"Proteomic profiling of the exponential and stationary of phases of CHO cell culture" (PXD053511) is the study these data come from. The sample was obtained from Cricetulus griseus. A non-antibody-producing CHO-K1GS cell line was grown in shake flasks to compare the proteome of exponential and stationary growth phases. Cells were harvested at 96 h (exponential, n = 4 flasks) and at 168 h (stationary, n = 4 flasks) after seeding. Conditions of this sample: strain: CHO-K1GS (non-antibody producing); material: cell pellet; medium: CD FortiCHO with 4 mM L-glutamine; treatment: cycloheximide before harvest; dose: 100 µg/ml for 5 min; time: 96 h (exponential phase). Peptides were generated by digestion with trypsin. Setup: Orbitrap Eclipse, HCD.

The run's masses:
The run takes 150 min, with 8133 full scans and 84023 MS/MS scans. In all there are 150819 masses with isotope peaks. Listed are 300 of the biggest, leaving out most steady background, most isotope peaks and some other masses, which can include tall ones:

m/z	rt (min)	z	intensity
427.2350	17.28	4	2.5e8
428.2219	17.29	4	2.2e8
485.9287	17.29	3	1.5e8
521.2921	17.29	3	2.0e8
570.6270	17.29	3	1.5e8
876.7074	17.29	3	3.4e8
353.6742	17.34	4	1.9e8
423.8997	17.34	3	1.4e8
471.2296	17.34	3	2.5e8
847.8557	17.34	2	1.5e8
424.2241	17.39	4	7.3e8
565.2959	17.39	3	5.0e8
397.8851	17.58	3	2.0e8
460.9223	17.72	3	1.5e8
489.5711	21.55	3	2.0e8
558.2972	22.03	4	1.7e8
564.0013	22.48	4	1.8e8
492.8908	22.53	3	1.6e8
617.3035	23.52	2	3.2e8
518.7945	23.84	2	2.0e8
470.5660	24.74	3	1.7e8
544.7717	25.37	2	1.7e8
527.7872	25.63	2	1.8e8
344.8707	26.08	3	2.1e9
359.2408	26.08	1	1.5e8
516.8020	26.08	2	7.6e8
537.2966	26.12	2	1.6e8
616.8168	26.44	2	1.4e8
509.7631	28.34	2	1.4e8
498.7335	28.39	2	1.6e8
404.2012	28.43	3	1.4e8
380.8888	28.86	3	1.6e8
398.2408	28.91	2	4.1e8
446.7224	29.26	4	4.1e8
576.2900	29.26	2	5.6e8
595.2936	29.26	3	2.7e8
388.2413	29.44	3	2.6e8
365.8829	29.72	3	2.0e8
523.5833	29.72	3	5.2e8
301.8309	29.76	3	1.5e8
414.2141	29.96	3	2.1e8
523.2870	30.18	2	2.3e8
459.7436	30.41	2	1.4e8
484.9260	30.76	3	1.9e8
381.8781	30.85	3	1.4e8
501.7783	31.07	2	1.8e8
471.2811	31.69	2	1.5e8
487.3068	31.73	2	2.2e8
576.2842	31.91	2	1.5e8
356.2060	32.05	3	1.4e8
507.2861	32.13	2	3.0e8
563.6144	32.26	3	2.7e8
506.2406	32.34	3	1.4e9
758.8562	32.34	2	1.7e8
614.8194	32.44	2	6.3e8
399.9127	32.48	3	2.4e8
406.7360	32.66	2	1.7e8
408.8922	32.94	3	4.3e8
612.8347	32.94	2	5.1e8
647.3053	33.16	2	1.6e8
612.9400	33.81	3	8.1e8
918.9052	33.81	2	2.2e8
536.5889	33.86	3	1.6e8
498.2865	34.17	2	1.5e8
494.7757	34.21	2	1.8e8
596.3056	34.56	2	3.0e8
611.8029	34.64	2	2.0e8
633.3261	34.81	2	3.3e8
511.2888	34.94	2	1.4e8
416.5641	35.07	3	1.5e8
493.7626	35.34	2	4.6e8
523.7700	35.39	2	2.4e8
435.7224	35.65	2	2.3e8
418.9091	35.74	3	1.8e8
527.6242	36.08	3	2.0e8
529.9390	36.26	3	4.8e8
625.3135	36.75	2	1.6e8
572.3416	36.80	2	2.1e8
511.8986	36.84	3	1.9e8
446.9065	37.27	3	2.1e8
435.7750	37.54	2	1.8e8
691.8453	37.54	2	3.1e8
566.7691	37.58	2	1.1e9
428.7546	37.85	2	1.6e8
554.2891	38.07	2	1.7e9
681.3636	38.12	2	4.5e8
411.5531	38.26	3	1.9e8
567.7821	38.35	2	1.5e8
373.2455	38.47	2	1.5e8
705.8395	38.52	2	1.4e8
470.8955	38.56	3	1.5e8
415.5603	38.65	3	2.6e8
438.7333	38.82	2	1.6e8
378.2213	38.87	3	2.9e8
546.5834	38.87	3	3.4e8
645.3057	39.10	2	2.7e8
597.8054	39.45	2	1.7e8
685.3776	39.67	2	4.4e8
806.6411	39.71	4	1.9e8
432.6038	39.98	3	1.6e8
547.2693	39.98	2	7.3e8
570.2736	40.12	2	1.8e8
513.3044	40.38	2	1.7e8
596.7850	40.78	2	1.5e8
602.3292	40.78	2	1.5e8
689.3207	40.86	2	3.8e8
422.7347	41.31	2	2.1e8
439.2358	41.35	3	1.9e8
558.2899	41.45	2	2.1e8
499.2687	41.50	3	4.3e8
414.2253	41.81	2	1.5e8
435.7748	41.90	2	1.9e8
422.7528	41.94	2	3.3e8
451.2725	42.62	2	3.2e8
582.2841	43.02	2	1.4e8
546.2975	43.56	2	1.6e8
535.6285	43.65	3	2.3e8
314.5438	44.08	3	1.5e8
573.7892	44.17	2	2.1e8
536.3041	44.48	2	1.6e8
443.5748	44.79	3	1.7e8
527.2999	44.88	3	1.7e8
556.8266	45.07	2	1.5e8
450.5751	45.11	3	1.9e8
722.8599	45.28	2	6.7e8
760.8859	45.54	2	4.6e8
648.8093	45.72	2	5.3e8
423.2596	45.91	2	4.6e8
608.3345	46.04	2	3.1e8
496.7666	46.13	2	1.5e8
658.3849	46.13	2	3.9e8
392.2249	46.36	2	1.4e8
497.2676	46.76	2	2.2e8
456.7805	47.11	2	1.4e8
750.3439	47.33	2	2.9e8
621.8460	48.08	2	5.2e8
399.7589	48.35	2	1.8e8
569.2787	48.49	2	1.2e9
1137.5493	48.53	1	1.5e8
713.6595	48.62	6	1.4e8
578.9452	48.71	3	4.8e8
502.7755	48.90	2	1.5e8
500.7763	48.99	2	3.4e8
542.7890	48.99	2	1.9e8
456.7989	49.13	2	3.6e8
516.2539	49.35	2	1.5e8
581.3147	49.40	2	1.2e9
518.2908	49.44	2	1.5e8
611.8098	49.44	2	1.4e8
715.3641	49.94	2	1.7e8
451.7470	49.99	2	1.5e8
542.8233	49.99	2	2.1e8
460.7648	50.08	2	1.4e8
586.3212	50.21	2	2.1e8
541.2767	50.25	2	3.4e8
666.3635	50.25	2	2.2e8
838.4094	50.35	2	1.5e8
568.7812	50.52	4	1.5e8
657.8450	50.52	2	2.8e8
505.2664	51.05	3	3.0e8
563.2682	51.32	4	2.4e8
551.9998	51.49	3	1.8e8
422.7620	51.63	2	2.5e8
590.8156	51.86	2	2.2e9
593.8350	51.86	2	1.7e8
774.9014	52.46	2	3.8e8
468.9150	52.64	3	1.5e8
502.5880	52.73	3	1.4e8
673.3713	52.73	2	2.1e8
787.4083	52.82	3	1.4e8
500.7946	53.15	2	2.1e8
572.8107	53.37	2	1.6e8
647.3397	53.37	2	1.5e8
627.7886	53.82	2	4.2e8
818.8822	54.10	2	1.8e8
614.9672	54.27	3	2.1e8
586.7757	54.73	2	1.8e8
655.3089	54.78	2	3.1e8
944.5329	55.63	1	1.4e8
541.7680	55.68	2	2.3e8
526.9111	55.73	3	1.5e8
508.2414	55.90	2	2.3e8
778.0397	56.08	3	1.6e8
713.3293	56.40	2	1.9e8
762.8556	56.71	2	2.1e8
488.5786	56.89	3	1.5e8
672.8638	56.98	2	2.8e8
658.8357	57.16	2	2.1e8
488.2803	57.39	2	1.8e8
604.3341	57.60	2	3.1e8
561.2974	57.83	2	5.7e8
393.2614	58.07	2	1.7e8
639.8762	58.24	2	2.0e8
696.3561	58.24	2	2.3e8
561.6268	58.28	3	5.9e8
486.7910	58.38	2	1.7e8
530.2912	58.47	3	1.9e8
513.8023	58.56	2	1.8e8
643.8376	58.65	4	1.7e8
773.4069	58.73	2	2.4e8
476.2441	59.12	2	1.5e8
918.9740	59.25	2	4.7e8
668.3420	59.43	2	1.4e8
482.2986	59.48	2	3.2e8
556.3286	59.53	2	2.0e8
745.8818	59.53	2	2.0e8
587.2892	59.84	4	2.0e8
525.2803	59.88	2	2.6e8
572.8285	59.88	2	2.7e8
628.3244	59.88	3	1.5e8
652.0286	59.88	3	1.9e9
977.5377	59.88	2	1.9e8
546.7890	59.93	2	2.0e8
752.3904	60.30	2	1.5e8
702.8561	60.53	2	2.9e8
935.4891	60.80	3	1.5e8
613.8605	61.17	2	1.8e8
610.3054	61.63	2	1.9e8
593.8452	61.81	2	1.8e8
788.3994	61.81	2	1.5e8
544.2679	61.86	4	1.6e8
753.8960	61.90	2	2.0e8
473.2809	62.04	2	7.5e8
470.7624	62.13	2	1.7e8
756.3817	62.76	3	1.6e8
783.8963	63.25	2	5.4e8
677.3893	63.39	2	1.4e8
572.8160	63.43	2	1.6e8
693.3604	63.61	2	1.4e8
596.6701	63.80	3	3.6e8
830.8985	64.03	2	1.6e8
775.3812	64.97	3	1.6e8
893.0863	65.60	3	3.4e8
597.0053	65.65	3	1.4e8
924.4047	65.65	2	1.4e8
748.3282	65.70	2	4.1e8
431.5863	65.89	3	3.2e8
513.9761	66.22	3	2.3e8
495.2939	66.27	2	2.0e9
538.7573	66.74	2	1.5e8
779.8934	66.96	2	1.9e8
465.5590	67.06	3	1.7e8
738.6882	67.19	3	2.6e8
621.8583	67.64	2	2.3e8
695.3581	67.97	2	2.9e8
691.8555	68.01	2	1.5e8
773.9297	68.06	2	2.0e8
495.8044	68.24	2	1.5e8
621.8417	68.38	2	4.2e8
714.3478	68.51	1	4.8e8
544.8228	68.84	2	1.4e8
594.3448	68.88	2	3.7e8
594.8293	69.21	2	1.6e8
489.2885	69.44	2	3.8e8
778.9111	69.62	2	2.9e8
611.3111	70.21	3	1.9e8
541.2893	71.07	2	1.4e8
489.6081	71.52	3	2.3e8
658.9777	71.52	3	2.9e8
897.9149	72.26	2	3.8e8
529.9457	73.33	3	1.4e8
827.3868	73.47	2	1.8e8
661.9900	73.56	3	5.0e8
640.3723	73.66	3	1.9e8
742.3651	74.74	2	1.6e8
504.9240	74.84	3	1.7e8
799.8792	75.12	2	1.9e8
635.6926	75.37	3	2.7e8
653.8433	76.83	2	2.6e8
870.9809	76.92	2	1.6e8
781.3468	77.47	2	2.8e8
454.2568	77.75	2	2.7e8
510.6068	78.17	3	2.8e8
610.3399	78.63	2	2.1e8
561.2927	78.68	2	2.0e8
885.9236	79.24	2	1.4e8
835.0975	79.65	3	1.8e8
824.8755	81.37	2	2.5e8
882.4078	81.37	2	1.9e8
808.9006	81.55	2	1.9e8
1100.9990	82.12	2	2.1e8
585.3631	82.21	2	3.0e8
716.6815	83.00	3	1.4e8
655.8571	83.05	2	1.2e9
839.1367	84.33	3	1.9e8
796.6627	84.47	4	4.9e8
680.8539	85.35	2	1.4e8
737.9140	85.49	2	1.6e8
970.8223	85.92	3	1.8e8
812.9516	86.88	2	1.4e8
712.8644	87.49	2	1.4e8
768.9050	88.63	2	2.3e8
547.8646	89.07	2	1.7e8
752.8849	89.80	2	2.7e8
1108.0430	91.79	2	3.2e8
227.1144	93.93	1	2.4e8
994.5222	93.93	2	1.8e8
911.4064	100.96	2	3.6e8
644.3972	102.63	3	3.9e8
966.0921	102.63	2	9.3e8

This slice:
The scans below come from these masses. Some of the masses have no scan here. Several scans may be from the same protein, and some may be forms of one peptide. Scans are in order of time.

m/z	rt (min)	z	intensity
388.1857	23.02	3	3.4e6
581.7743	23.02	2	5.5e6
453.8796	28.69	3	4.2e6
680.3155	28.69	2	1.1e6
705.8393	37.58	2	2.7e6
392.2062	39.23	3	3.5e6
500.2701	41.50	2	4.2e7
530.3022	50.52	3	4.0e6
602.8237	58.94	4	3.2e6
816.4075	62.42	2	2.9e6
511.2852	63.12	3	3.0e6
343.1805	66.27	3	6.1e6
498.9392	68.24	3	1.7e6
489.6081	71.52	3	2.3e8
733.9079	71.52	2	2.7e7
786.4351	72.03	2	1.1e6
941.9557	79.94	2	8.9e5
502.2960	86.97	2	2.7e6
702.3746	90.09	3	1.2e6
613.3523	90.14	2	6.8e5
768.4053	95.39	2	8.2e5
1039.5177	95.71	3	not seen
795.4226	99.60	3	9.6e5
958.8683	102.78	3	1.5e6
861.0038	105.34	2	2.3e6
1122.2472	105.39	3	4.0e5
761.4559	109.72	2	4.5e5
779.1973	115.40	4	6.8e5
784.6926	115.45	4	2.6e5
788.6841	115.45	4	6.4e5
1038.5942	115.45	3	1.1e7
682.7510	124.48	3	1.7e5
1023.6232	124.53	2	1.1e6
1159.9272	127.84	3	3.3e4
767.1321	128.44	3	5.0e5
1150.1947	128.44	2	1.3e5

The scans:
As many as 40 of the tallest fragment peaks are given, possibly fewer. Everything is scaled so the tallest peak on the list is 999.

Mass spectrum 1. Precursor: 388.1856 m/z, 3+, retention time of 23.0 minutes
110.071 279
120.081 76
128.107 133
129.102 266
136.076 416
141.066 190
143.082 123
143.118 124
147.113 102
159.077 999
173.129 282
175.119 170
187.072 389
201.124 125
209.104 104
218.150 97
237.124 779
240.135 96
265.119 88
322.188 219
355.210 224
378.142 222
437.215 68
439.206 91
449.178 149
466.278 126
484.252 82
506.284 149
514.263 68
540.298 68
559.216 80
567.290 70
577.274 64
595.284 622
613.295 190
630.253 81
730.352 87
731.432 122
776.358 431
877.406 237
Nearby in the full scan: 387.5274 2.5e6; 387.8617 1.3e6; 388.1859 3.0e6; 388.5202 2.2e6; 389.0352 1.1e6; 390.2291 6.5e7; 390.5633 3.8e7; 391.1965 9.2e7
First choice: DAVTYT(fo)EHAK 90%
Protein: Histone H4 (I79_012827, G3HPV6)
Explained peaks: 110.071 imm(H); 129.102 y1-18; 136.076 imm(Y); 147.113 y1; 159.077 a2; 187.072 b2; 201.124 y2-17; 209.104 HA internal; 218.150 y2; 237.124 TY-28 internal; 265.119 TY internal; 355.210 y3; 439.206 y7^2; 484.252 y4; 559.216 YT(fo)EH internal; 595.284 y5-18; 613.295 y5; 776.358 y6; 877.406 y7

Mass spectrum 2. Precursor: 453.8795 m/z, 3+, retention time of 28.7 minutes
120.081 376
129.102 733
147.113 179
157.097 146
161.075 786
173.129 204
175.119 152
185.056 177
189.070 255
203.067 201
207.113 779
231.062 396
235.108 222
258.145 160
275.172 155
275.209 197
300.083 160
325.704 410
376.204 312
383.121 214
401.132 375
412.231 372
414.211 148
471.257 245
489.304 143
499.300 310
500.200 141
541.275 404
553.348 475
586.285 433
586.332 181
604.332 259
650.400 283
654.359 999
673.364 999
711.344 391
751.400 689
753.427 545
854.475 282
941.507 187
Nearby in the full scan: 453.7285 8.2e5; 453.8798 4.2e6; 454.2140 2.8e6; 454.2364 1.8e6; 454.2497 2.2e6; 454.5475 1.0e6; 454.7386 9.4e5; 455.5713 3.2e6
First choice: GMDDSTVLEHQK 99%
Protein: Carnitine O-acetyltransferase (Crat, G3IL47)
Explained peaks: 129.102 y1-18; 147.113 y1; 161.075 a2; 189.070 b2; 258.145 y2-17; 275.172 y2; 412.231 y3; 471.257 y8^2; 541.275 y4; 586.285 y10^2; 654.359 y5; 753.427 y6; 854.475 y7; 941.507 y8
Apparently also in the isolation window: ERQPAEPPAPLR (3+), giving 175.119 y1; 414.211 b3; 553.348 y5; 650.400 y6; 711.344 b6

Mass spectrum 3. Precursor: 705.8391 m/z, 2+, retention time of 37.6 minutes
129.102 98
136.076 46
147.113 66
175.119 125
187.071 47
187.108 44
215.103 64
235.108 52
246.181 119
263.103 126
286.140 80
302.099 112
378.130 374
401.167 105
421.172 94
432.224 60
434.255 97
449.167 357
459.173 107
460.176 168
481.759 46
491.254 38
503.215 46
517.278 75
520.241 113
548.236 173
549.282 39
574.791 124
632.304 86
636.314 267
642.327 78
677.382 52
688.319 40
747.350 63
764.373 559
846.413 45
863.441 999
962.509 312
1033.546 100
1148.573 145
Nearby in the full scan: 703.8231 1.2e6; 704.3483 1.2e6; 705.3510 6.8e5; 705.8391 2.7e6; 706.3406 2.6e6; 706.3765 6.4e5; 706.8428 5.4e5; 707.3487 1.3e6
First choice: not identified

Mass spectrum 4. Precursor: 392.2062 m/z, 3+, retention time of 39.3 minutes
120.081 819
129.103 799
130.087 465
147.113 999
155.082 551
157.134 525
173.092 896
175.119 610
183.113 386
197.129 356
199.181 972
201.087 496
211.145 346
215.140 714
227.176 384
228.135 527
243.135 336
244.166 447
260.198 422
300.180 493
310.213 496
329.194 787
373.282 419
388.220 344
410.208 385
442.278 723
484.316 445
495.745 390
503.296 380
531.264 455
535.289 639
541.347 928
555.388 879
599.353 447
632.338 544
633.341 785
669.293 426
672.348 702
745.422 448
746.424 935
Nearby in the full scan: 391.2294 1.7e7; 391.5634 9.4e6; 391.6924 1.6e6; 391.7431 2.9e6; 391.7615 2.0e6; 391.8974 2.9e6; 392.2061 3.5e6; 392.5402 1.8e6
First choice: LAGNFHFSGPK 75%; else anything else 25%
Explained peaks: 120.081 imm(F); 129.103 y1-18; 130.087 y1-17; 147.113 y1; 157.134 a2; 244.166 y2; 388.220 y4; 410.208 y7^2; 495.745 y9^2; 531.264 y10^2; 535.289 y5; 672.348 y6

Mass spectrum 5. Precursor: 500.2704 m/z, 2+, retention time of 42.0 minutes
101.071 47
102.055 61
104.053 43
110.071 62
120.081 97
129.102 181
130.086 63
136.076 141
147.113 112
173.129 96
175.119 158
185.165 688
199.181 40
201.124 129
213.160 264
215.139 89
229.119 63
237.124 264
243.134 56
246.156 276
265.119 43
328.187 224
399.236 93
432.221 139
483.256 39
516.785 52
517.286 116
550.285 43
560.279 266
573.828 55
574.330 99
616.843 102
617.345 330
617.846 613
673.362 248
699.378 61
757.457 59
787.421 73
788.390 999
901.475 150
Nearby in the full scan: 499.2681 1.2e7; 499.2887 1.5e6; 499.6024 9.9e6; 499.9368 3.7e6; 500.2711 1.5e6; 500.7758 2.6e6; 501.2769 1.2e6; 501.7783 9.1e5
First choice: no peptide assigned
Seems to contain ions of: VLDLQADAR (2+), giving 175.119 y1; 213.160 b2; 246.156 y2; 328.187 b3; 432.221 y4; 560.279 y5; 673.362 y6; 788.390 y7; 901.475 y8

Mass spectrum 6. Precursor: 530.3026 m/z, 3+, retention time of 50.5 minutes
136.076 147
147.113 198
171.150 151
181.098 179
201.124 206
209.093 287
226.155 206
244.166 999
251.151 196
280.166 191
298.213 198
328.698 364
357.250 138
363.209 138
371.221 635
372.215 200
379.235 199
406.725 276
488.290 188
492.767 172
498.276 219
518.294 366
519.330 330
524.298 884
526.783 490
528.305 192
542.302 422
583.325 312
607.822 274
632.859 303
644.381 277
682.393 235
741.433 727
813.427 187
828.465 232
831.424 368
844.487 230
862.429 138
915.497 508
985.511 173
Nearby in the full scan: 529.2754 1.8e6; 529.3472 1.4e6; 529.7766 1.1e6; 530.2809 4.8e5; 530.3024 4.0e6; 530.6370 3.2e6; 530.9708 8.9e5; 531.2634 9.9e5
First choice: QPVVIHSSPGVMLPK 99%
Protein: Carnitine O-acetyltransferase (Crat, G3IL47)
Explained peaks: 147.113 y1; 209.093 b2-17; 226.155 y2-18; 244.166 y2; 251.151 IH internal; 328.698 b6-18^2; 357.250 y3; 371.221 y7^2; 372.215 b7-18^2; 488.290 y4; 492.767 b10-18^2; 498.276 PGVML internal; 519.330 b5-18; 524.298 parent-18^3; 526.783 y10^2; 542.302 b11-18^2; 583.325 y11^2; 607.822 b12-18^2; 632.859 y12^2; 644.381 y6; 682.393 y13^2; 741.433 y7; 828.465 y8; 915.497 y9; 985.511 b10-17

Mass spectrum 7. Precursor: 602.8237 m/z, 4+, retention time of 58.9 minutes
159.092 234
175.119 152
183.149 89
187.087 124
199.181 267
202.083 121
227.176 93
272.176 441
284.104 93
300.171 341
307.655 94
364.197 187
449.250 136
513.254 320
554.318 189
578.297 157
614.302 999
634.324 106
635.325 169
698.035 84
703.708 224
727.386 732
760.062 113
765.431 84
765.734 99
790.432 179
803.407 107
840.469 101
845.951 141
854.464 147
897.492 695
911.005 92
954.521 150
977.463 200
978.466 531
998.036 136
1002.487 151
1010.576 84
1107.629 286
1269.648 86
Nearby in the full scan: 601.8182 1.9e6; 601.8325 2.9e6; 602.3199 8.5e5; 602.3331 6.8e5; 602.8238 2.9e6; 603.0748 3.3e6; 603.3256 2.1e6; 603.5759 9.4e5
First choice: IWNSSLQTNKEPIGILTSNHR 99%
Protein: Carnitine O-acetyltransferase (Crat, G3IL47)
Explained peaks: 159.092 imm(W); 175.119 y1; 199.181 IL-28 internal; 202.083 NS internal; 227.176 IL internal; 272.176 a2; 300.171 b2; 307.655 y5^2; 364.197 y6^2; 449.250 y8^2; 513.254 y4; 554.318 y10^2; 578.297 b10-17^2; 614.302 y5; 703.708 y19^3; 727.386 y6; 765.734 y20^3; 790.432 y14^2; 840.469 y7; 845.951 y15-17^2; 854.464 y15^2; 897.492 y8; 911.005 y16^2; 954.521 y17^2; 998.036 y18^2; 1010.576 y9; 1107.629 y10

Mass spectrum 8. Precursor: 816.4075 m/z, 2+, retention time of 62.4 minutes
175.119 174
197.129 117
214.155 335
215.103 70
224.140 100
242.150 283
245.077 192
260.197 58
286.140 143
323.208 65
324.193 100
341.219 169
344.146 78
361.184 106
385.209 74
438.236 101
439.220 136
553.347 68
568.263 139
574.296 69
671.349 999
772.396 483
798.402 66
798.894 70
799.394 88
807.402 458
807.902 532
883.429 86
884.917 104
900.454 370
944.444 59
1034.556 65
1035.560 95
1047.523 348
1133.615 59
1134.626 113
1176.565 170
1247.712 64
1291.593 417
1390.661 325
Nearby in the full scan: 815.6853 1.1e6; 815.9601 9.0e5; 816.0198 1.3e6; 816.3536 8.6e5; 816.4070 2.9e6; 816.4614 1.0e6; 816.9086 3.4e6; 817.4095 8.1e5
First choice: QLVDEFQTPGGVGER 99%
Protein: Carnitine O-acetyltransferase (Crat, G3IL47)
Explained peaks: 175.119 y1; 214.155 a2; 215.103 VD internal; 224.140 b2-18; 242.150 b2; 245.077 DE internal; 286.140 VGE internal; 323.208 b3-18; 324.193 b3-17; 341.219 b3; 344.146 VDE internal; 361.184 y3; 438.236 b4-18; 439.220 b4-17; 568.263 b5-17; 574.296 y6; 671.349 y7; 772.396 y8; 807.402 parent-18^2; 807.902 parent-18^2 13C; 883.429 y9-17; 900.454 y9; 944.444 b8-17; 1047.523 y10; 1176.565 y11; 1291.593 y12; 1390.661 y13

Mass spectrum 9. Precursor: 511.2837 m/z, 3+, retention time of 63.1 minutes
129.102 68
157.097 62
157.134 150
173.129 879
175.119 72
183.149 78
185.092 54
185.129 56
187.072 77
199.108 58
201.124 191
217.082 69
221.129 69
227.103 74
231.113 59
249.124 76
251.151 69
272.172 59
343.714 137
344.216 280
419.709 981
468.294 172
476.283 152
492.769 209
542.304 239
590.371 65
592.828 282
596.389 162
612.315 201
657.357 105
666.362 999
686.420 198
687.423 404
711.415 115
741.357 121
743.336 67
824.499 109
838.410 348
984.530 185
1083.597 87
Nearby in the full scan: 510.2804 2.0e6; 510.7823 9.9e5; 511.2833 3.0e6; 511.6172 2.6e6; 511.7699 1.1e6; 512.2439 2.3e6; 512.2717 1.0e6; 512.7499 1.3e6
First choice: SIFTVC(cam)LDKPVPR 99%
Protein: Carnitine O-acetyltransferase (Crat, G3IL47)
Explained peaks: 173.129 a2; 175.119 y1; 201.124 b2; 221.129 FT-28 internal; 231.113 FT-18 internal; 249.124 FT internal; 272.172 y2; 468.294 y4; 492.769 y8^2; 542.304 y9^2; 592.828 y10^2; 596.389 y5; 657.357 y11-18^2; 666.362 y11^2; 711.415 y6; 824.499 y7; 984.530 y8; 1083.597 y9

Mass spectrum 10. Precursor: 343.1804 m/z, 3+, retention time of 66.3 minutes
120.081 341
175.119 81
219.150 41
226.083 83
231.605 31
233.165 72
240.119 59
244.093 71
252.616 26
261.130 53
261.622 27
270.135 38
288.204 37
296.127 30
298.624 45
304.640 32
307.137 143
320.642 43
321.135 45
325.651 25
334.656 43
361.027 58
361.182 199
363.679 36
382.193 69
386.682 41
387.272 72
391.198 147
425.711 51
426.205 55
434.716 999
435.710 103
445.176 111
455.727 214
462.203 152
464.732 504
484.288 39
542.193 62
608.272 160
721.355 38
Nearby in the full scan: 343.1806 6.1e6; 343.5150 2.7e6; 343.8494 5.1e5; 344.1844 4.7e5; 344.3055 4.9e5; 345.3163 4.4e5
First choice: VFLENVIR, carrying a calcium ion in place of two protons (+37.947 Da) at an undetermined site 90%
Protein: Histone H4 (I79_012827, G3HPV6)
Explained peaks: 120.081 imm(F); 175.119 y1; 219.150 a2; 288.204 y2; 325.651 y5-18^2; 334.656 y5^2; 382.193 y6-18^2; 387.272 y3; 391.198 y6^2; 455.727 y7-18^2; 464.732 y7^2; 484.288 y4-17; 542.193 FLE(ca)N internal

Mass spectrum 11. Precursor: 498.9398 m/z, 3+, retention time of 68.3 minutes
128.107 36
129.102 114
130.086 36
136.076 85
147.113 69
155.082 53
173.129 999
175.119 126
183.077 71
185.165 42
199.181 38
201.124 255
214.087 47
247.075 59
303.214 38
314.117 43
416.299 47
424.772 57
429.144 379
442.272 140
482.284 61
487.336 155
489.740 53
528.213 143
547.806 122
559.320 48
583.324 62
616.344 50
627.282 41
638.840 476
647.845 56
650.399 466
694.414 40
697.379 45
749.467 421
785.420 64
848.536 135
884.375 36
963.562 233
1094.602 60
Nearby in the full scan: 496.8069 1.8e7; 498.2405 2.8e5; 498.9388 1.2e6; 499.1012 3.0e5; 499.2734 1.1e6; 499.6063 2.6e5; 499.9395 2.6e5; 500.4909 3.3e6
First choice: TVT(fo)AMDVVYALKR 90%
Protein: Histone H4 (I79_012827, G3HPV6)
Explained peaks: 136.076 imm(Y); 173.129 a2; 175.119 y1; 201.124 b2; 247.075 MD internal; 303.214 y2; 416.299 y3; 424.772 y7^2; 482.284 y8^2; 487.336 y4; 547.806 y9^2; 583.324 y10^2; 638.840 y11-18^2; 647.845 y11^2; 650.399 y5; 697.379 y12^2; 749.467 y6; 848.536 y7; 963.562 y8; 1094.602 y9

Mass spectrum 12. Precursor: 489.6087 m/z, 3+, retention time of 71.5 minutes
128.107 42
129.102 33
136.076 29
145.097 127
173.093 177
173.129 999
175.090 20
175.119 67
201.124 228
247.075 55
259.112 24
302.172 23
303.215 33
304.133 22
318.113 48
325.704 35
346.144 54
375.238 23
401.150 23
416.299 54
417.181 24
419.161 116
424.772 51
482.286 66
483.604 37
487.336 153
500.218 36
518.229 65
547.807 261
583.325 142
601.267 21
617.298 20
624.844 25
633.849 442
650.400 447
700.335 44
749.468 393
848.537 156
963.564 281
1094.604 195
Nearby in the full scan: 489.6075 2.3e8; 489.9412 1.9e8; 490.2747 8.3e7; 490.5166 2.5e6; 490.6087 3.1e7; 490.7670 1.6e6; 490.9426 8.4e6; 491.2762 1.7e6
Compared with scan 11, the neutral mass is about 27.99 Da lighter. Recurring here: that scan's y6, y7, y7^2, y8, y8^2, y9, y9^2 and y10^2. Shifted by that mass, divided by the ion's charge: that scan's y11^2 to 633.849.
First choice: TVTAMDVVYALKR 99%
Protein: Histone H4 (I79_012827, G3HPV6)
Explained peaks: 136.076 imm(Y); 145.097 TA-28 internal; 173.093 TA internal; 173.129 a2; 175.119 y1; 201.124 b2; 247.075 MD internal; 302.172 b3; 303.215 y2; 304.133 TAM internal; 318.113 AMD internal; 325.704 y5^2; 346.144 MDV internal; 375.238 y6^2; 416.299 y3; 417.181 AMDV internal; 419.161 TAMD internal; 424.772 y7^2; 482.286 y8^2; 483.604 parent-18^3; 487.336 y4; 547.807 y9^2; 583.325 y10^2; 601.267 b6-18; 624.844 y11-18^2; 633.849 y11^2; 650.400 y5; 700.335 b7-18; 749.468 y6; 848.537 y7; 963.564 y8; 1094.604 y9

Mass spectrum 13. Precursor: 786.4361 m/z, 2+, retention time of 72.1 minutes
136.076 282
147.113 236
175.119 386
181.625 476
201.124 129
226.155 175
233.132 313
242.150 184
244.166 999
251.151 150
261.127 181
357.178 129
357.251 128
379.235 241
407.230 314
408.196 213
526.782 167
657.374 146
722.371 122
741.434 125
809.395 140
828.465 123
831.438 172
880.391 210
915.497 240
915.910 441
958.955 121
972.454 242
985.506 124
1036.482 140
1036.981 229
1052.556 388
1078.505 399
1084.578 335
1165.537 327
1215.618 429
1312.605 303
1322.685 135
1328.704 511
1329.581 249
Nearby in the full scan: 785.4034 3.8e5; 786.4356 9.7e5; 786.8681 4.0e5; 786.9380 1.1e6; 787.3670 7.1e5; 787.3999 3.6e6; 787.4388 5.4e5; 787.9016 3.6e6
Against scan 6, this peptide measures about 17.03 Da lighter. Shared peaks include that scan's y1, y2, y3, y7, y8, y9 and y10^2.
First choice: (pyro)-QPVVIHSSPGVMLPK 99%
Protein: Carnitine O-acetyltransferase (Crat, G3IL47)
Explained peaks: 147.113 y1; 226.155 y2-18; 244.166 y2; 251.151 IH internal; 357.251 y3; 379.235 a4; 407.230 b4; 526.782 y10^2; 657.374 b6; 741.434 y7; 828.465 y8; 831.438 b8; 915.497 y9; 985.506 b10; 1052.556 y10; 1084.578 b11; 1215.618 b12; 1328.704 b13

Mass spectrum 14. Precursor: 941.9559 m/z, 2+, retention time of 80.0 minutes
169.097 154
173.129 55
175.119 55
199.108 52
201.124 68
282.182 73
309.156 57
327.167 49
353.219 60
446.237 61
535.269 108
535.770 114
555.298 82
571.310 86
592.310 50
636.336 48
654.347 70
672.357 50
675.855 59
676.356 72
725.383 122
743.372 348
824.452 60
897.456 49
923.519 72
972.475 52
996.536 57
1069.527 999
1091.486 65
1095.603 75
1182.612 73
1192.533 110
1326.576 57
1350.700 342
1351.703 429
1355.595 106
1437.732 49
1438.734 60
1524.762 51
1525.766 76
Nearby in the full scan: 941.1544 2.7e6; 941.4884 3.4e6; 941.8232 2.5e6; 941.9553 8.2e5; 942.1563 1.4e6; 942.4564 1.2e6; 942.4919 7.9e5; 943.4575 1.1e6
First choice: SIVDLYTGNLEEDADTK 90%
Protein: ERO1-like protein beta isoform X1 (Ero1b, A0A8C2N4H7)
Explained peaks: 173.129 a2; 201.124 b2; 282.182 b3-18; 1091.486 y10; 1192.533 y11; 1355.595 y12
Apparently also in the isolation window: TAPTSTIAPGVVMASSPALPTQPAEEAAR (3+), giving 175.119 y1; 446.237 y4; 672.357 b7; 743.372 y7; 972.475 y9; 996.536 b11; 1069.527 y10; 1095.603 b12; 1182.612 y11; 1350.700 y13; 1437.732 y14; 1524.762 y15

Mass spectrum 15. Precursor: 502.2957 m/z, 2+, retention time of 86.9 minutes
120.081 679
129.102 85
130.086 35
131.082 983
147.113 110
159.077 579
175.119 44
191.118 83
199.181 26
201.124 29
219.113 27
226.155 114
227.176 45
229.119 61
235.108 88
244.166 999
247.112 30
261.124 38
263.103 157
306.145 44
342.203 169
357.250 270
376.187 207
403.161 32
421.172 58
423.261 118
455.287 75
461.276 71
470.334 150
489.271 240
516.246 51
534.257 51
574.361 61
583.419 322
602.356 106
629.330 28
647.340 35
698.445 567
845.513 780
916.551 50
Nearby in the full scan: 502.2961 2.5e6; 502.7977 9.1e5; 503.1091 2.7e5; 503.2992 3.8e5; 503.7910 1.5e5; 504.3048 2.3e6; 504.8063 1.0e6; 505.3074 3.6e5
First choice: SAFDLLLPK 99%
Protein: Adenylosuccinate lyase (ADSL, D0UZH8)
Explained peaks: 120.081 imm(F); 129.102 y1-18; 130.086 y1-17; 131.082 a2; 147.113 y1; 159.077 b2; 191.118 AF-28 internal; 199.181 LL-28 internal; 201.124 DL-28 internal; 219.113 AF internal; 226.155 y2-18; 227.176 LL internal; 229.119 DL internal; 235.108 FD-28 internal; 244.166 y2; 263.103 FD internal; 306.145 b3; 342.203 DLL internal; 357.250 y3; 376.187 FDL internal; 403.161 b4-18; 421.172 b4; 423.261 y7^2; 455.287 DLLL internal; 470.334 y4; 489.271 FDLL internal; 516.246 b5-18; 534.257 b5; 583.419 y5; 629.330 b6-18; 647.340 b6; 698.445 y6; 845.513 y7; 916.551 y8

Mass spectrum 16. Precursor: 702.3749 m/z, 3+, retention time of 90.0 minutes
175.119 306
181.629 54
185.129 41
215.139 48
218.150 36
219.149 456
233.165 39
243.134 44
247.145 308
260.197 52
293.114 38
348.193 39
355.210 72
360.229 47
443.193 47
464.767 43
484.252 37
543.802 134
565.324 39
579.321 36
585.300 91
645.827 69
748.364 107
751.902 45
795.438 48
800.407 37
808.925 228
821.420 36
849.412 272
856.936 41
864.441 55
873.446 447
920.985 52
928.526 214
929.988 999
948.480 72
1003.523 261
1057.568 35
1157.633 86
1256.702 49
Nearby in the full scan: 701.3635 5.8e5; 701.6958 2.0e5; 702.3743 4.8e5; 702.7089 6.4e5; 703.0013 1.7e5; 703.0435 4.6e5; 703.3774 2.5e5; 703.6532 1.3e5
Against scan 1, the neutral mass is about 942.57 Da heavier. Shared peaks include scan 1's y2, y3 and y4.
First choice: VFLENVIRDAVTYTEHAK 99%
Protein: Histone H4 (I79_012827, G3HPV6)
Explained peaks: 215.139 LE-28 internal; 218.150 y2; 219.149 a2; 243.134 LE internal; 247.145 b2; 355.210 y3; 360.229 b3; 484.252 y4; 543.802 b9^2; 579.321 b10^2; 585.300 y5; 645.827 y11^2; 748.364 y6; 751.902 y13^2; 800.407 y14-17^2; 808.925 y14^2; 849.412 y7; 864.441 y15-18^2; 873.446 y15^2; 920.985 y16-18^2; 929.988 y16^2; 948.480 y8; 1003.523 y17^2; 1157.633 b10; 1256.702 b11

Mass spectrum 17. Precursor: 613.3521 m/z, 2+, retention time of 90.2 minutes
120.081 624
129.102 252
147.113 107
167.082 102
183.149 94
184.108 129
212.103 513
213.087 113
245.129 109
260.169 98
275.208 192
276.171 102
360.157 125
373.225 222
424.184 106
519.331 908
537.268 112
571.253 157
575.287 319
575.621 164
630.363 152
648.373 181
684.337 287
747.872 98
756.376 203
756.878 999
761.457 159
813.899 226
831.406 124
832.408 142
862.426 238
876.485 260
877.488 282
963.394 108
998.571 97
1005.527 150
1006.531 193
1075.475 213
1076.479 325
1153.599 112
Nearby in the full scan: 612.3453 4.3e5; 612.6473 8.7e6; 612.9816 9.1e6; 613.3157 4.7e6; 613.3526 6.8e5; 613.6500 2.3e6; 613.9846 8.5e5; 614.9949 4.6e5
First choice: VQLLDWNPLK 60%; else anything else 40%
Protein: GC-rich sequence DNA-binding factor 2 isoform X1 (Gcfc2, A0A9J7GFZ5), if the peptide is right
Explained peaks: 129.102 y1-18; 147.113 y1; 998.571 y8

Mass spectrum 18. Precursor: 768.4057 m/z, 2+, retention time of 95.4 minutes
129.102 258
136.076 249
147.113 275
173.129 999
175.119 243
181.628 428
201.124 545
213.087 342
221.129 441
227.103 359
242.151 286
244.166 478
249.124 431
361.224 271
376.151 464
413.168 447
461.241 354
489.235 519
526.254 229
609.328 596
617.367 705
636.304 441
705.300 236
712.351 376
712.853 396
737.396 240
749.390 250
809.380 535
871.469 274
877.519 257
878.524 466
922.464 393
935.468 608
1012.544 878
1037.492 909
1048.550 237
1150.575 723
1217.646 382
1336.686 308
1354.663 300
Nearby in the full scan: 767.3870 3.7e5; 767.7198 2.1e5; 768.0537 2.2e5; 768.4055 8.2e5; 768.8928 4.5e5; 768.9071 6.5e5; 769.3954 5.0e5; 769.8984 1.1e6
First choice: SIEDDVFIPLYPK 90%
Protein: GC-rich sequence DNA-binding factor 2 isoform X1 (Gcfc2, A0A9J7GFZ5)
Explained peaks: 129.102 y1-18; 136.076 imm(Y); 147.113 y1; 173.129 a2; 201.124 b2; 244.166 y2; 617.367 y5; 877.519 y7

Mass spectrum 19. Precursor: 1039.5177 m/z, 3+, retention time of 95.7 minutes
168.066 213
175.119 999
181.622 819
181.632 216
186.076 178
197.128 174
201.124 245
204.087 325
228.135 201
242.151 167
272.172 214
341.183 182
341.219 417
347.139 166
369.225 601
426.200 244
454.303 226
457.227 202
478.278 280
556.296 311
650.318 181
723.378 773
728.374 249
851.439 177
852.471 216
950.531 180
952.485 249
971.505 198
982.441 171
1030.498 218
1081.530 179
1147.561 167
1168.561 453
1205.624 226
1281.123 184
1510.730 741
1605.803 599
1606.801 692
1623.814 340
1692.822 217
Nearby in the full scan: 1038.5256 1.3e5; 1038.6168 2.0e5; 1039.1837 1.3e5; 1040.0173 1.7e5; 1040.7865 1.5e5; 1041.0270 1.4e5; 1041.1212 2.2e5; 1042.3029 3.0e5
First choice: LDLDVPDSGPPVFAPVNDVSETQPQEPPR at M+1 90%
Protein: Pleckstrin homology domain containing, family O member 2 (Plekho2, A0A3L7HVZ0)
Explained peaks: 175.119 y1; 201.124 a2; 272.172 y2; 369.225 y3; 426.200 PVND internal; 457.227 b4; 556.296 b5; 723.378 y6; 851.439 y7; 952.485 y8; 1081.530 y9; 1168.561 y10; 1692.822 y15

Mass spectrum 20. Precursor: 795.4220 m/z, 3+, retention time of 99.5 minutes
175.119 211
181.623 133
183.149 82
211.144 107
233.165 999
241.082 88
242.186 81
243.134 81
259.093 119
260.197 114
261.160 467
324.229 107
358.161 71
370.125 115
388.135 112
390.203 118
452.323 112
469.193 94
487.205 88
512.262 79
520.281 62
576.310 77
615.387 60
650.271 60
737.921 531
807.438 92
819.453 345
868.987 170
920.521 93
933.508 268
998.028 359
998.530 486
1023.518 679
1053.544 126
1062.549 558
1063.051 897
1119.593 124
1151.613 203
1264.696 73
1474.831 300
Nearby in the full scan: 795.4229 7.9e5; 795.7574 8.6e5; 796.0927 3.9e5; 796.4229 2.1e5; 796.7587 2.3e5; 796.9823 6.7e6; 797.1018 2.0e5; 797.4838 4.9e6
First choice: FLEEEVYPLLKPYGSVMELK 99%
Protein: Adenylosuccinate lyase (ADSL, D0UZH8)
Explained peaks: 183.149 PL-28 internal; 211.144 PL internal; 233.165 a2; 241.082 EE-18 internal; 242.186 y2-18; 243.134 LE internal; 259.093 EE internal; 260.197 y2; 261.160 b2; 324.229 PLL internal; 358.161 EEV internal; 370.125 EEE-18 internal; 388.135 EEE internal; 390.203 b3; 452.323 PLLK internal; 487.205 EEEV internal; 512.262 y9^2; 520.281 y4; 576.310 y10^2; 737.921 y13^2; 819.453 y14^2; 868.987 y15^2; 933.508 y16^2; 998.028 y17^2; 998.530 y17^2 13C; 1023.518 y9; 1053.544 y18-18^2; 1062.549 y18^2; 1063.051 y18^2 13C; 1151.613 y10; 1264.696 y11; 1474.831 y13

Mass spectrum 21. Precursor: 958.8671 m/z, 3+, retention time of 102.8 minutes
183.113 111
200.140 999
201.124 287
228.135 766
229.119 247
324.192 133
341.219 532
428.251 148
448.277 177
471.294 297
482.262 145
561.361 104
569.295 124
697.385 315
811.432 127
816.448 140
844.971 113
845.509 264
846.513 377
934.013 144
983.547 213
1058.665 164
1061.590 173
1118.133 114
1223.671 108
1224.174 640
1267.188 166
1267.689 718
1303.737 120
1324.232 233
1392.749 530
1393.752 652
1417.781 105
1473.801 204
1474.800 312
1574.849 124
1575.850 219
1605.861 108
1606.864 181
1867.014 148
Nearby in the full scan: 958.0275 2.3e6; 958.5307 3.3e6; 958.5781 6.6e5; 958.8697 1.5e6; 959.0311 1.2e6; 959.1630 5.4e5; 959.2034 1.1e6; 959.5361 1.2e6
First choice: unassigned
Seems to contain ions of: NLISPDLGVVFLNVPENLKNPEPNIK (3+), giving 228.135 b2; 341.219 b3; 428.251 b4; 471.294 y4; 697.385 y6; 811.432 y7; 1392.749 y12; 1605.861 y14

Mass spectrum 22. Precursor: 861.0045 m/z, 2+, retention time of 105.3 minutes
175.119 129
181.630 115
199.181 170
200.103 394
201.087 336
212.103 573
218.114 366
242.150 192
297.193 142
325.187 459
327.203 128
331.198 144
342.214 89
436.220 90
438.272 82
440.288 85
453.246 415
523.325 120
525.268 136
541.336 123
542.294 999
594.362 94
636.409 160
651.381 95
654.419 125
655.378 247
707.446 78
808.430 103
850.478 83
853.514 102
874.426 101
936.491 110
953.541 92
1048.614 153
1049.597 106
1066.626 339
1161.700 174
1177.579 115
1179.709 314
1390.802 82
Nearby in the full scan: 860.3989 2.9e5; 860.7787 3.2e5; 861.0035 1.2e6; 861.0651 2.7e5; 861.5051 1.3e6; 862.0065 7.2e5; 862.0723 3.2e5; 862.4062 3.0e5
First choice: LLGGVTIAQGGVLPNIQA 90%
Protein: a variant or close relative of Histone H4 (I79_012827, G3HPV6)
Explained peaks: 199.181 a2; 200.103 y2-18; 201.087 y2-17; 212.103 PN internal; 218.114 y2; 242.150 IQ internal; 325.187 LPN internal; 327.203 LGGV internal; 331.198 y3; 438.272 LPNI internal; 440.288 b5; 453.246 PNIQ internal; 523.325 b6-18; 525.268 y5-17; 541.336 b6; 542.294 y5; 636.409 b7-18; 654.419 b7; 655.378 y6; 707.446 b8-18; 853.514 b9; 1048.614 b12-18; 1049.597 b12-17; 1066.626 b12; 1161.700 b13-18; 1179.709 b13; 1390.802 b15

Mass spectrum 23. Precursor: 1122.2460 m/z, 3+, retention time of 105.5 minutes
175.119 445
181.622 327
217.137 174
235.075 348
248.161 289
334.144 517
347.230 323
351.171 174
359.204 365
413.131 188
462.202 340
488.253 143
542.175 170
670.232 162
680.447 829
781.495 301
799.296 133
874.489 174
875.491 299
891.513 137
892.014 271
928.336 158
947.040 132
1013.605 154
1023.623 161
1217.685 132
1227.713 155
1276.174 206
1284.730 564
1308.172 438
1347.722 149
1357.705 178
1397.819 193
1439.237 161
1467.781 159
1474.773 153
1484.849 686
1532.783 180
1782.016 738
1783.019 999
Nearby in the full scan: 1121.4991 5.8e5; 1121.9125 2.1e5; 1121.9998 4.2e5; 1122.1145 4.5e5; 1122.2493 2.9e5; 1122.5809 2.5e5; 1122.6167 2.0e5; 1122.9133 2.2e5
First choice: no reliable match
Seems to contain ions of: M(ox)SVQPTVSLGGFEITPPVVLR (2+), giving 175.119 y1; 235.075 b2; 334.144 b3; 462.202 b4; 680.447 y6; 781.495 y7; 1023.623 y9; 1227.713 y11; 1284.730 y12; 1397.819 y13; 1484.849 y14; 1782.016 y17

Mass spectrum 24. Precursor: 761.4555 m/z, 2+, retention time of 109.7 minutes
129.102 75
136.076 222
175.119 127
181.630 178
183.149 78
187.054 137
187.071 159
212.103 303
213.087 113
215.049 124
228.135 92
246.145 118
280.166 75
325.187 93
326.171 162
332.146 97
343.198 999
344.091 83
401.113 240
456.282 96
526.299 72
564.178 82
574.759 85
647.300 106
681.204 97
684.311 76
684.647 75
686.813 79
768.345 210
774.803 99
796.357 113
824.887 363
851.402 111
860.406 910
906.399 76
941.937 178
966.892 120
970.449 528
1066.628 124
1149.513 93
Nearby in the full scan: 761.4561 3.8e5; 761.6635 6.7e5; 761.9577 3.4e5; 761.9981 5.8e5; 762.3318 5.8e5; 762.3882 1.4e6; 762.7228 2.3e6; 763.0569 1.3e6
Relative to scan 22, this peptide measures about 199.10 Da lighter. Shared peaks include scan 22's b12. Moved by the same mass: scan 22's y5 to 343.198 (y3 here), y6 to 456.282 (y4 here).
First choice: LLGGVTIAQGGVLPNI 60%; else anything else 40%
Protein: a variant or close relative of Histone H4 (I79_012827, G3HPV6), if the peptide is right
Explained peaks: 228.135 y2-18; 246.145 y2; 325.187 y3-18; 326.171 y3-17; 343.198 y3; 456.282 y4; 1066.628 b12

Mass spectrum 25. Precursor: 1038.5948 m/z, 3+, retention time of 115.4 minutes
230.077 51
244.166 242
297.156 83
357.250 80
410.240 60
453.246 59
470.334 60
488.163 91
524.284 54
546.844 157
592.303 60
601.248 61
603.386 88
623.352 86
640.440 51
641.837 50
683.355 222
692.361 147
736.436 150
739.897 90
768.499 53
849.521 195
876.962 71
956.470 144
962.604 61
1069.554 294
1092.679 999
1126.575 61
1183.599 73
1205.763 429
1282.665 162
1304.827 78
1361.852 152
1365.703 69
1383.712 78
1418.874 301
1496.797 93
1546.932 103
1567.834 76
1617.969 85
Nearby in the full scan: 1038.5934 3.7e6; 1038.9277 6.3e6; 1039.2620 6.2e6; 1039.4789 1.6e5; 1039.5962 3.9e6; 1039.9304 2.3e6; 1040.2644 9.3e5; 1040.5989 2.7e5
First choice: NDEELNKLLGGVTIAQGGVLPNIQAVLLPK 99%
Protein: a variant or close relative of Histone H4 (I79_012827, G3HPV6)
Explained peaks: 230.077 b2; 244.166 y2; 357.250 y3; 453.246 PNIQ internal; 470.334 y4; 488.163 b4; 524.284 PNIQA internal; 546.844 y10^2; 592.303 b11^2; 601.248 b5; 603.386 y11^2; 623.352 PNIQAV internal; 640.440 y6; 641.837 b12^2; 683.355 b13-18^2; 692.361 b13^2; 739.897 b14-18^2; 768.499 y7; 876.962 b17^2; 956.470 b8; 1069.554 b9; 1092.679 y10; 1126.575 b10; 1183.599 b11; 1205.763 y11; 1282.665 b12; 1304.827 y12; 1361.852 y13; 1365.703 b13-18; 1383.712 b13; 1418.874 y14; 1496.797 b14; 1546.932 y15; 1567.834 b15; 1617.969 y16

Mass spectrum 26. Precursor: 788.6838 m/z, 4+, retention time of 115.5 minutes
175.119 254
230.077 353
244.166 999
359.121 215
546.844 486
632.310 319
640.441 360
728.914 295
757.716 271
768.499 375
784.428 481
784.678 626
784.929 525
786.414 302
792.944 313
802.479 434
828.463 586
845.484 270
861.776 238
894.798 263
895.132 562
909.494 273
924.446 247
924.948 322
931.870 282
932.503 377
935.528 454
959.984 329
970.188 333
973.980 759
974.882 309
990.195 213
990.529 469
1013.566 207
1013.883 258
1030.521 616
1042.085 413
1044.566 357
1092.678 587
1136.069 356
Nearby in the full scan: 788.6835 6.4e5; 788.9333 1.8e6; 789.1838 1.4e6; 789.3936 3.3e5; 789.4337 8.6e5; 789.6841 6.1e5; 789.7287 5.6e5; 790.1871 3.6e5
First choice: unidentified

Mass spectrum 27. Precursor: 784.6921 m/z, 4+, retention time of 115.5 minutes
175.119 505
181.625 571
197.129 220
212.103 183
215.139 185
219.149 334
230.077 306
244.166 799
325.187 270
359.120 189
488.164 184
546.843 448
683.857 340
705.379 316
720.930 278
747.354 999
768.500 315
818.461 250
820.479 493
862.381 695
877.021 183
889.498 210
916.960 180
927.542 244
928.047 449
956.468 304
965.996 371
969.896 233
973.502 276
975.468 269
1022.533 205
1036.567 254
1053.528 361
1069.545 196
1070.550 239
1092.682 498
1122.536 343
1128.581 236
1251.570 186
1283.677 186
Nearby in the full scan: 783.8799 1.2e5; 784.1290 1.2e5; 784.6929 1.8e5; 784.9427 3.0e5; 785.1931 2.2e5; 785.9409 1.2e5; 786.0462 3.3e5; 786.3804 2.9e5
First choice: no reliable match

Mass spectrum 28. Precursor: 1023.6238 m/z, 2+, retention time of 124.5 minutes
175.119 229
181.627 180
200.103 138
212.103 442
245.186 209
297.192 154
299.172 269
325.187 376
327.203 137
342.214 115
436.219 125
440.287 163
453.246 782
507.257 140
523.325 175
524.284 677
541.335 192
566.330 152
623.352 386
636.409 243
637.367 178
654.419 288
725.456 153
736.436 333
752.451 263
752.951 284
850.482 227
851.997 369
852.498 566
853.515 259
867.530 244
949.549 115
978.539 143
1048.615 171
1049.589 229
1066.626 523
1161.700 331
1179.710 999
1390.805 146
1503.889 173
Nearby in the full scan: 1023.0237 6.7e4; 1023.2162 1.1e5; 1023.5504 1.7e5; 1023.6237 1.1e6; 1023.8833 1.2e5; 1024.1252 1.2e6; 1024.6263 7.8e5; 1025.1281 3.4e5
Against scan 22, the neutral mass is about 325.24 Da heavier. The peaks in common include that scan's b5, b6, b7, b9, b12, b13 and b15. Moved by the same mass: that scan's y5 to 867.530 (y8 here).
First choice: LLGGVTIAQGGVLPNIQAVLL 99%
Protein: a variant or close relative of Histone H4 (I79_012827, G3HPV6)
Explained peaks: 200.103 AQ internal; 212.103 PN internal; 245.186 y2; 299.172 QAV internal; 325.187 LPN internal; 327.203 LGGV internal; 440.287 b5; 453.246 PNIQ internal; 523.325 b6-18; 524.284 PNIQA internal; 541.335 b6; 623.352 PNIQAV internal; 636.409 b7-18; 654.419 b7; 725.456 b8; 853.515 b9; 867.530 y8; 949.549 b11-18; 1048.615 b12-18; 1066.626 b12; 1161.700 b13-18; 1179.710 b13; 1390.805 b15; 1503.889 b16

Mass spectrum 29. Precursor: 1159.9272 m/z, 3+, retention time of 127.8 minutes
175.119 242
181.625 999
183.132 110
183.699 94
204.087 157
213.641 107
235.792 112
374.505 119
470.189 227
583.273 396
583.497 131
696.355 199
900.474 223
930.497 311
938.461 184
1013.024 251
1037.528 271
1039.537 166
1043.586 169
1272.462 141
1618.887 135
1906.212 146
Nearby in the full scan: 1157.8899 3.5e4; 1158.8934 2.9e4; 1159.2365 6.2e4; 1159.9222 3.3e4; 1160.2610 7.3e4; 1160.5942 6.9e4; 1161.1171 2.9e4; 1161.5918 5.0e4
First choice: (pyro)-QTEQLLNQVLSSEPQPVC(cam)AESLLSQAVEQLR 90%
Protein: Pleckstrin homology domain containing, family O member 2 (Plekho2, A0A3L7HVZ0)
Explained peaks: 175.119 y1; 470.189 b4; 583.273 b5; 696.355 b6; 900.474 y16^2; 930.497 y8; 938.461 b8; 1013.024 y18^2; 1037.528 b9; 1043.586 y9

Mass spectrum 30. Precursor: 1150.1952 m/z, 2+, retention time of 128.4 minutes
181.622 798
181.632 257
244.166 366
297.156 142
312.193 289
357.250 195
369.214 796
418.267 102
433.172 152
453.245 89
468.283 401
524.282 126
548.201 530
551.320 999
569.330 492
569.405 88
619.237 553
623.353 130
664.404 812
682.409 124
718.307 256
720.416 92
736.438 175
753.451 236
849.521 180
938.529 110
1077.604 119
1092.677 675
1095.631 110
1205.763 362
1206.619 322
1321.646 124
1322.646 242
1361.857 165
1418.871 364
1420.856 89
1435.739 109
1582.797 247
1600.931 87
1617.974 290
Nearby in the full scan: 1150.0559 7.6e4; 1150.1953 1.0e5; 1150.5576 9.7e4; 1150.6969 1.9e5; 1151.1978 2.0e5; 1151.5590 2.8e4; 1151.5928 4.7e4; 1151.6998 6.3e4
Relative to scan 25, the neutral mass is about 814.39 Da lighter. Shared peaks include scan 25's y2, y3, y10, y11, y13, y14 and y16. Shifted by that mass: that scan's b10 to 312.193 (b3 here), b11 to 369.214 (b4 here), b12 to 468.283 (b5 here), b13 to 569.330 (b6 here), b14 to 682.409 (b7 here).
First choice: (fo)-LLGGVTIAQGGVLPNIQAVLLPK 90%
Protein: a variant or close relative of Histone H4 (I79_012827, G3HPV6)
Explained peaks: 244.166 y2; 312.193 b3; 357.250 y3; 369.214 b4; 453.245 PNIQ internal; 468.283 b5; 524.282 PNIQA internal; 551.320 b6-18; 569.330 b6; 569.405 y5; 623.353 PNIQAV internal; 664.404 b7-18; 682.409 b7; 753.451 b8; 938.529 b10; 1077.604 b12-17; 1092.677 y10; 1205.763 y11; 1361.857 y13; 1418.871 y14; 1600.931 y16-17; 1617.974 y16

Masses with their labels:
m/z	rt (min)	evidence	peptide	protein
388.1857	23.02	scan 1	DAVTYT(fo)EHAK	Histone H4 (G3HPV6)
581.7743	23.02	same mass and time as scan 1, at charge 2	DAVTYT(fo)EHAK	Histone H4 (G3HPV6)
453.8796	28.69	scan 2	GMDDSTVLEHQK	Crat
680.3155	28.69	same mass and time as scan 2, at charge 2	GMDDSTVLEHQK	Crat
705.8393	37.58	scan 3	unassigned	-
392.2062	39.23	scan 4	LAGNFHFSGPK (uncertain)	-
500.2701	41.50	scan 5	unassigned	-
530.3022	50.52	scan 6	QPVVIHSSPGVMLPK	Crat
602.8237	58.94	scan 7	IWNSSLQTNKEPIGILTSNHR	Crat
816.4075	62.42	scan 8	QLVDEFQTPGGVGER	Crat
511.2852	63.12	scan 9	SIFTVC(cam)LDKPVPR	Crat
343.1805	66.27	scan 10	VFLENVIR plus a calcium ion in place of two protons (+37.947 Da), site not determined	Histone H4 (G3HPV6)
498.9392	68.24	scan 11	TVT(fo)AMDVVYALKR	Histone H4 (G3HPV6)
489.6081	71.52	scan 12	TVTAMDVVYALKR	Histone H4 (G3HPV6)
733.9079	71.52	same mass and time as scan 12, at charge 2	TVTAMDVVYALKR	Histone H4 (G3HPV6)
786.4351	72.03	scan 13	(pyro)-QPVVIHSSPGVMLPK	Crat
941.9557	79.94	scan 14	SIVDLYTGNLEEDADTK	Ero1b
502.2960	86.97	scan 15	SAFDLLLPK	ADSL
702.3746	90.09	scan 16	VFLENVIRDAVTYTEHAK	Histone H4 (G3HPV6)
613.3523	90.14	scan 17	VQLLDWNPLK (uncertain)	Gcfc2, if the peptide is right
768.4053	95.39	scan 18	SIEDDVFIPLYPK	Gcfc2
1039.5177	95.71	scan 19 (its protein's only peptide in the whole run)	LDLDVPDSGPPVFAPVNDVSETQPQEPPR at M+1	Plekho2 (rests on one peptide)
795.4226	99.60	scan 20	FLEEEVYPLLKPYGSVMELK	ADSL
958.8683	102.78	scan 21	unassigned	-
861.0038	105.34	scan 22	LLGGVTIAQGGVLPNIQA	a variant or close relative of Histone H4 (G3HPV6)
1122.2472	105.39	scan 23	unassigned	-
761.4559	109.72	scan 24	LLGGVTIAQGGVLPNI (uncertain)	a variant or close relative of Histone H4 (G3HPV6), if the peptide is right
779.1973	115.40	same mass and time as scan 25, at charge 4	NDEELNKLLGGVTIAQGGVLPNIQAVLLPK	a variant or close relative of Histone H4 (G3HPV6)
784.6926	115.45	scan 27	unassigned	-
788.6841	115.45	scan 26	unassigned	-
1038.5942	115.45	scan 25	NDEELNKLLGGVTIAQGGVLPNIQAVLLPK	a variant or close relative of Histone H4 (G3HPV6)
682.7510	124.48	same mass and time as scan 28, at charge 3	LLGGVTIAQGGVLPNIQAVLL	a variant or close relative of Histone H4 (G3HPV6)
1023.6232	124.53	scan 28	LLGGVTIAQGGVLPNIQAVLL	a variant or close relative of Histone H4 (G3HPV6)
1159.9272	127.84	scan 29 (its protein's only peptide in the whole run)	(pyro)-QTEQLLNQVLSSEPQPVC(cam)AESLLSQAVEQLR	Plekho2 (rests on one peptide)
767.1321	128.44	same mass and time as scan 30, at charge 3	(fo)-LLGGVTIAQGGVLPNIQAVLLPK	a variant or close relative of Histone H4 (G3HPV6)
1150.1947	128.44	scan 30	(fo)-LLGGVTIAQGGVLPNIQAVLLPK	a variant or close relative of Histone H4 (G3HPV6)

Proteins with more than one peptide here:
- Scans 1, 10, 11, 12, 16, 22, 25, 28 and 30: 8 peptides of Histone H4 (I79_012827, G3HPV6) or of its close relatives. Scan 24 may belong here too.
- Scans 2, 6, 7, 8, 9 and 13: 5 peptides of Carnitine O-acetyltransferase (Crat, G3IL47). These scans cover residues 68-82, 112-126, 236-256, 282-294 and 481-492 of its 626 residues.
- Scans 15 and 20: 2 peptides of Adenylosuccinate lyase (ADSL, D0UZH8). These scans cover residues 126-134 and 460-479 of its 484 residues.
- Scans 19 and 29: 2 peptides of Pleckstrin homology domain containing, family O member 2 (Plekho2, A0A3L7HVZ0). These scans cover residues 173-201 and 431-461 of its 499 residues.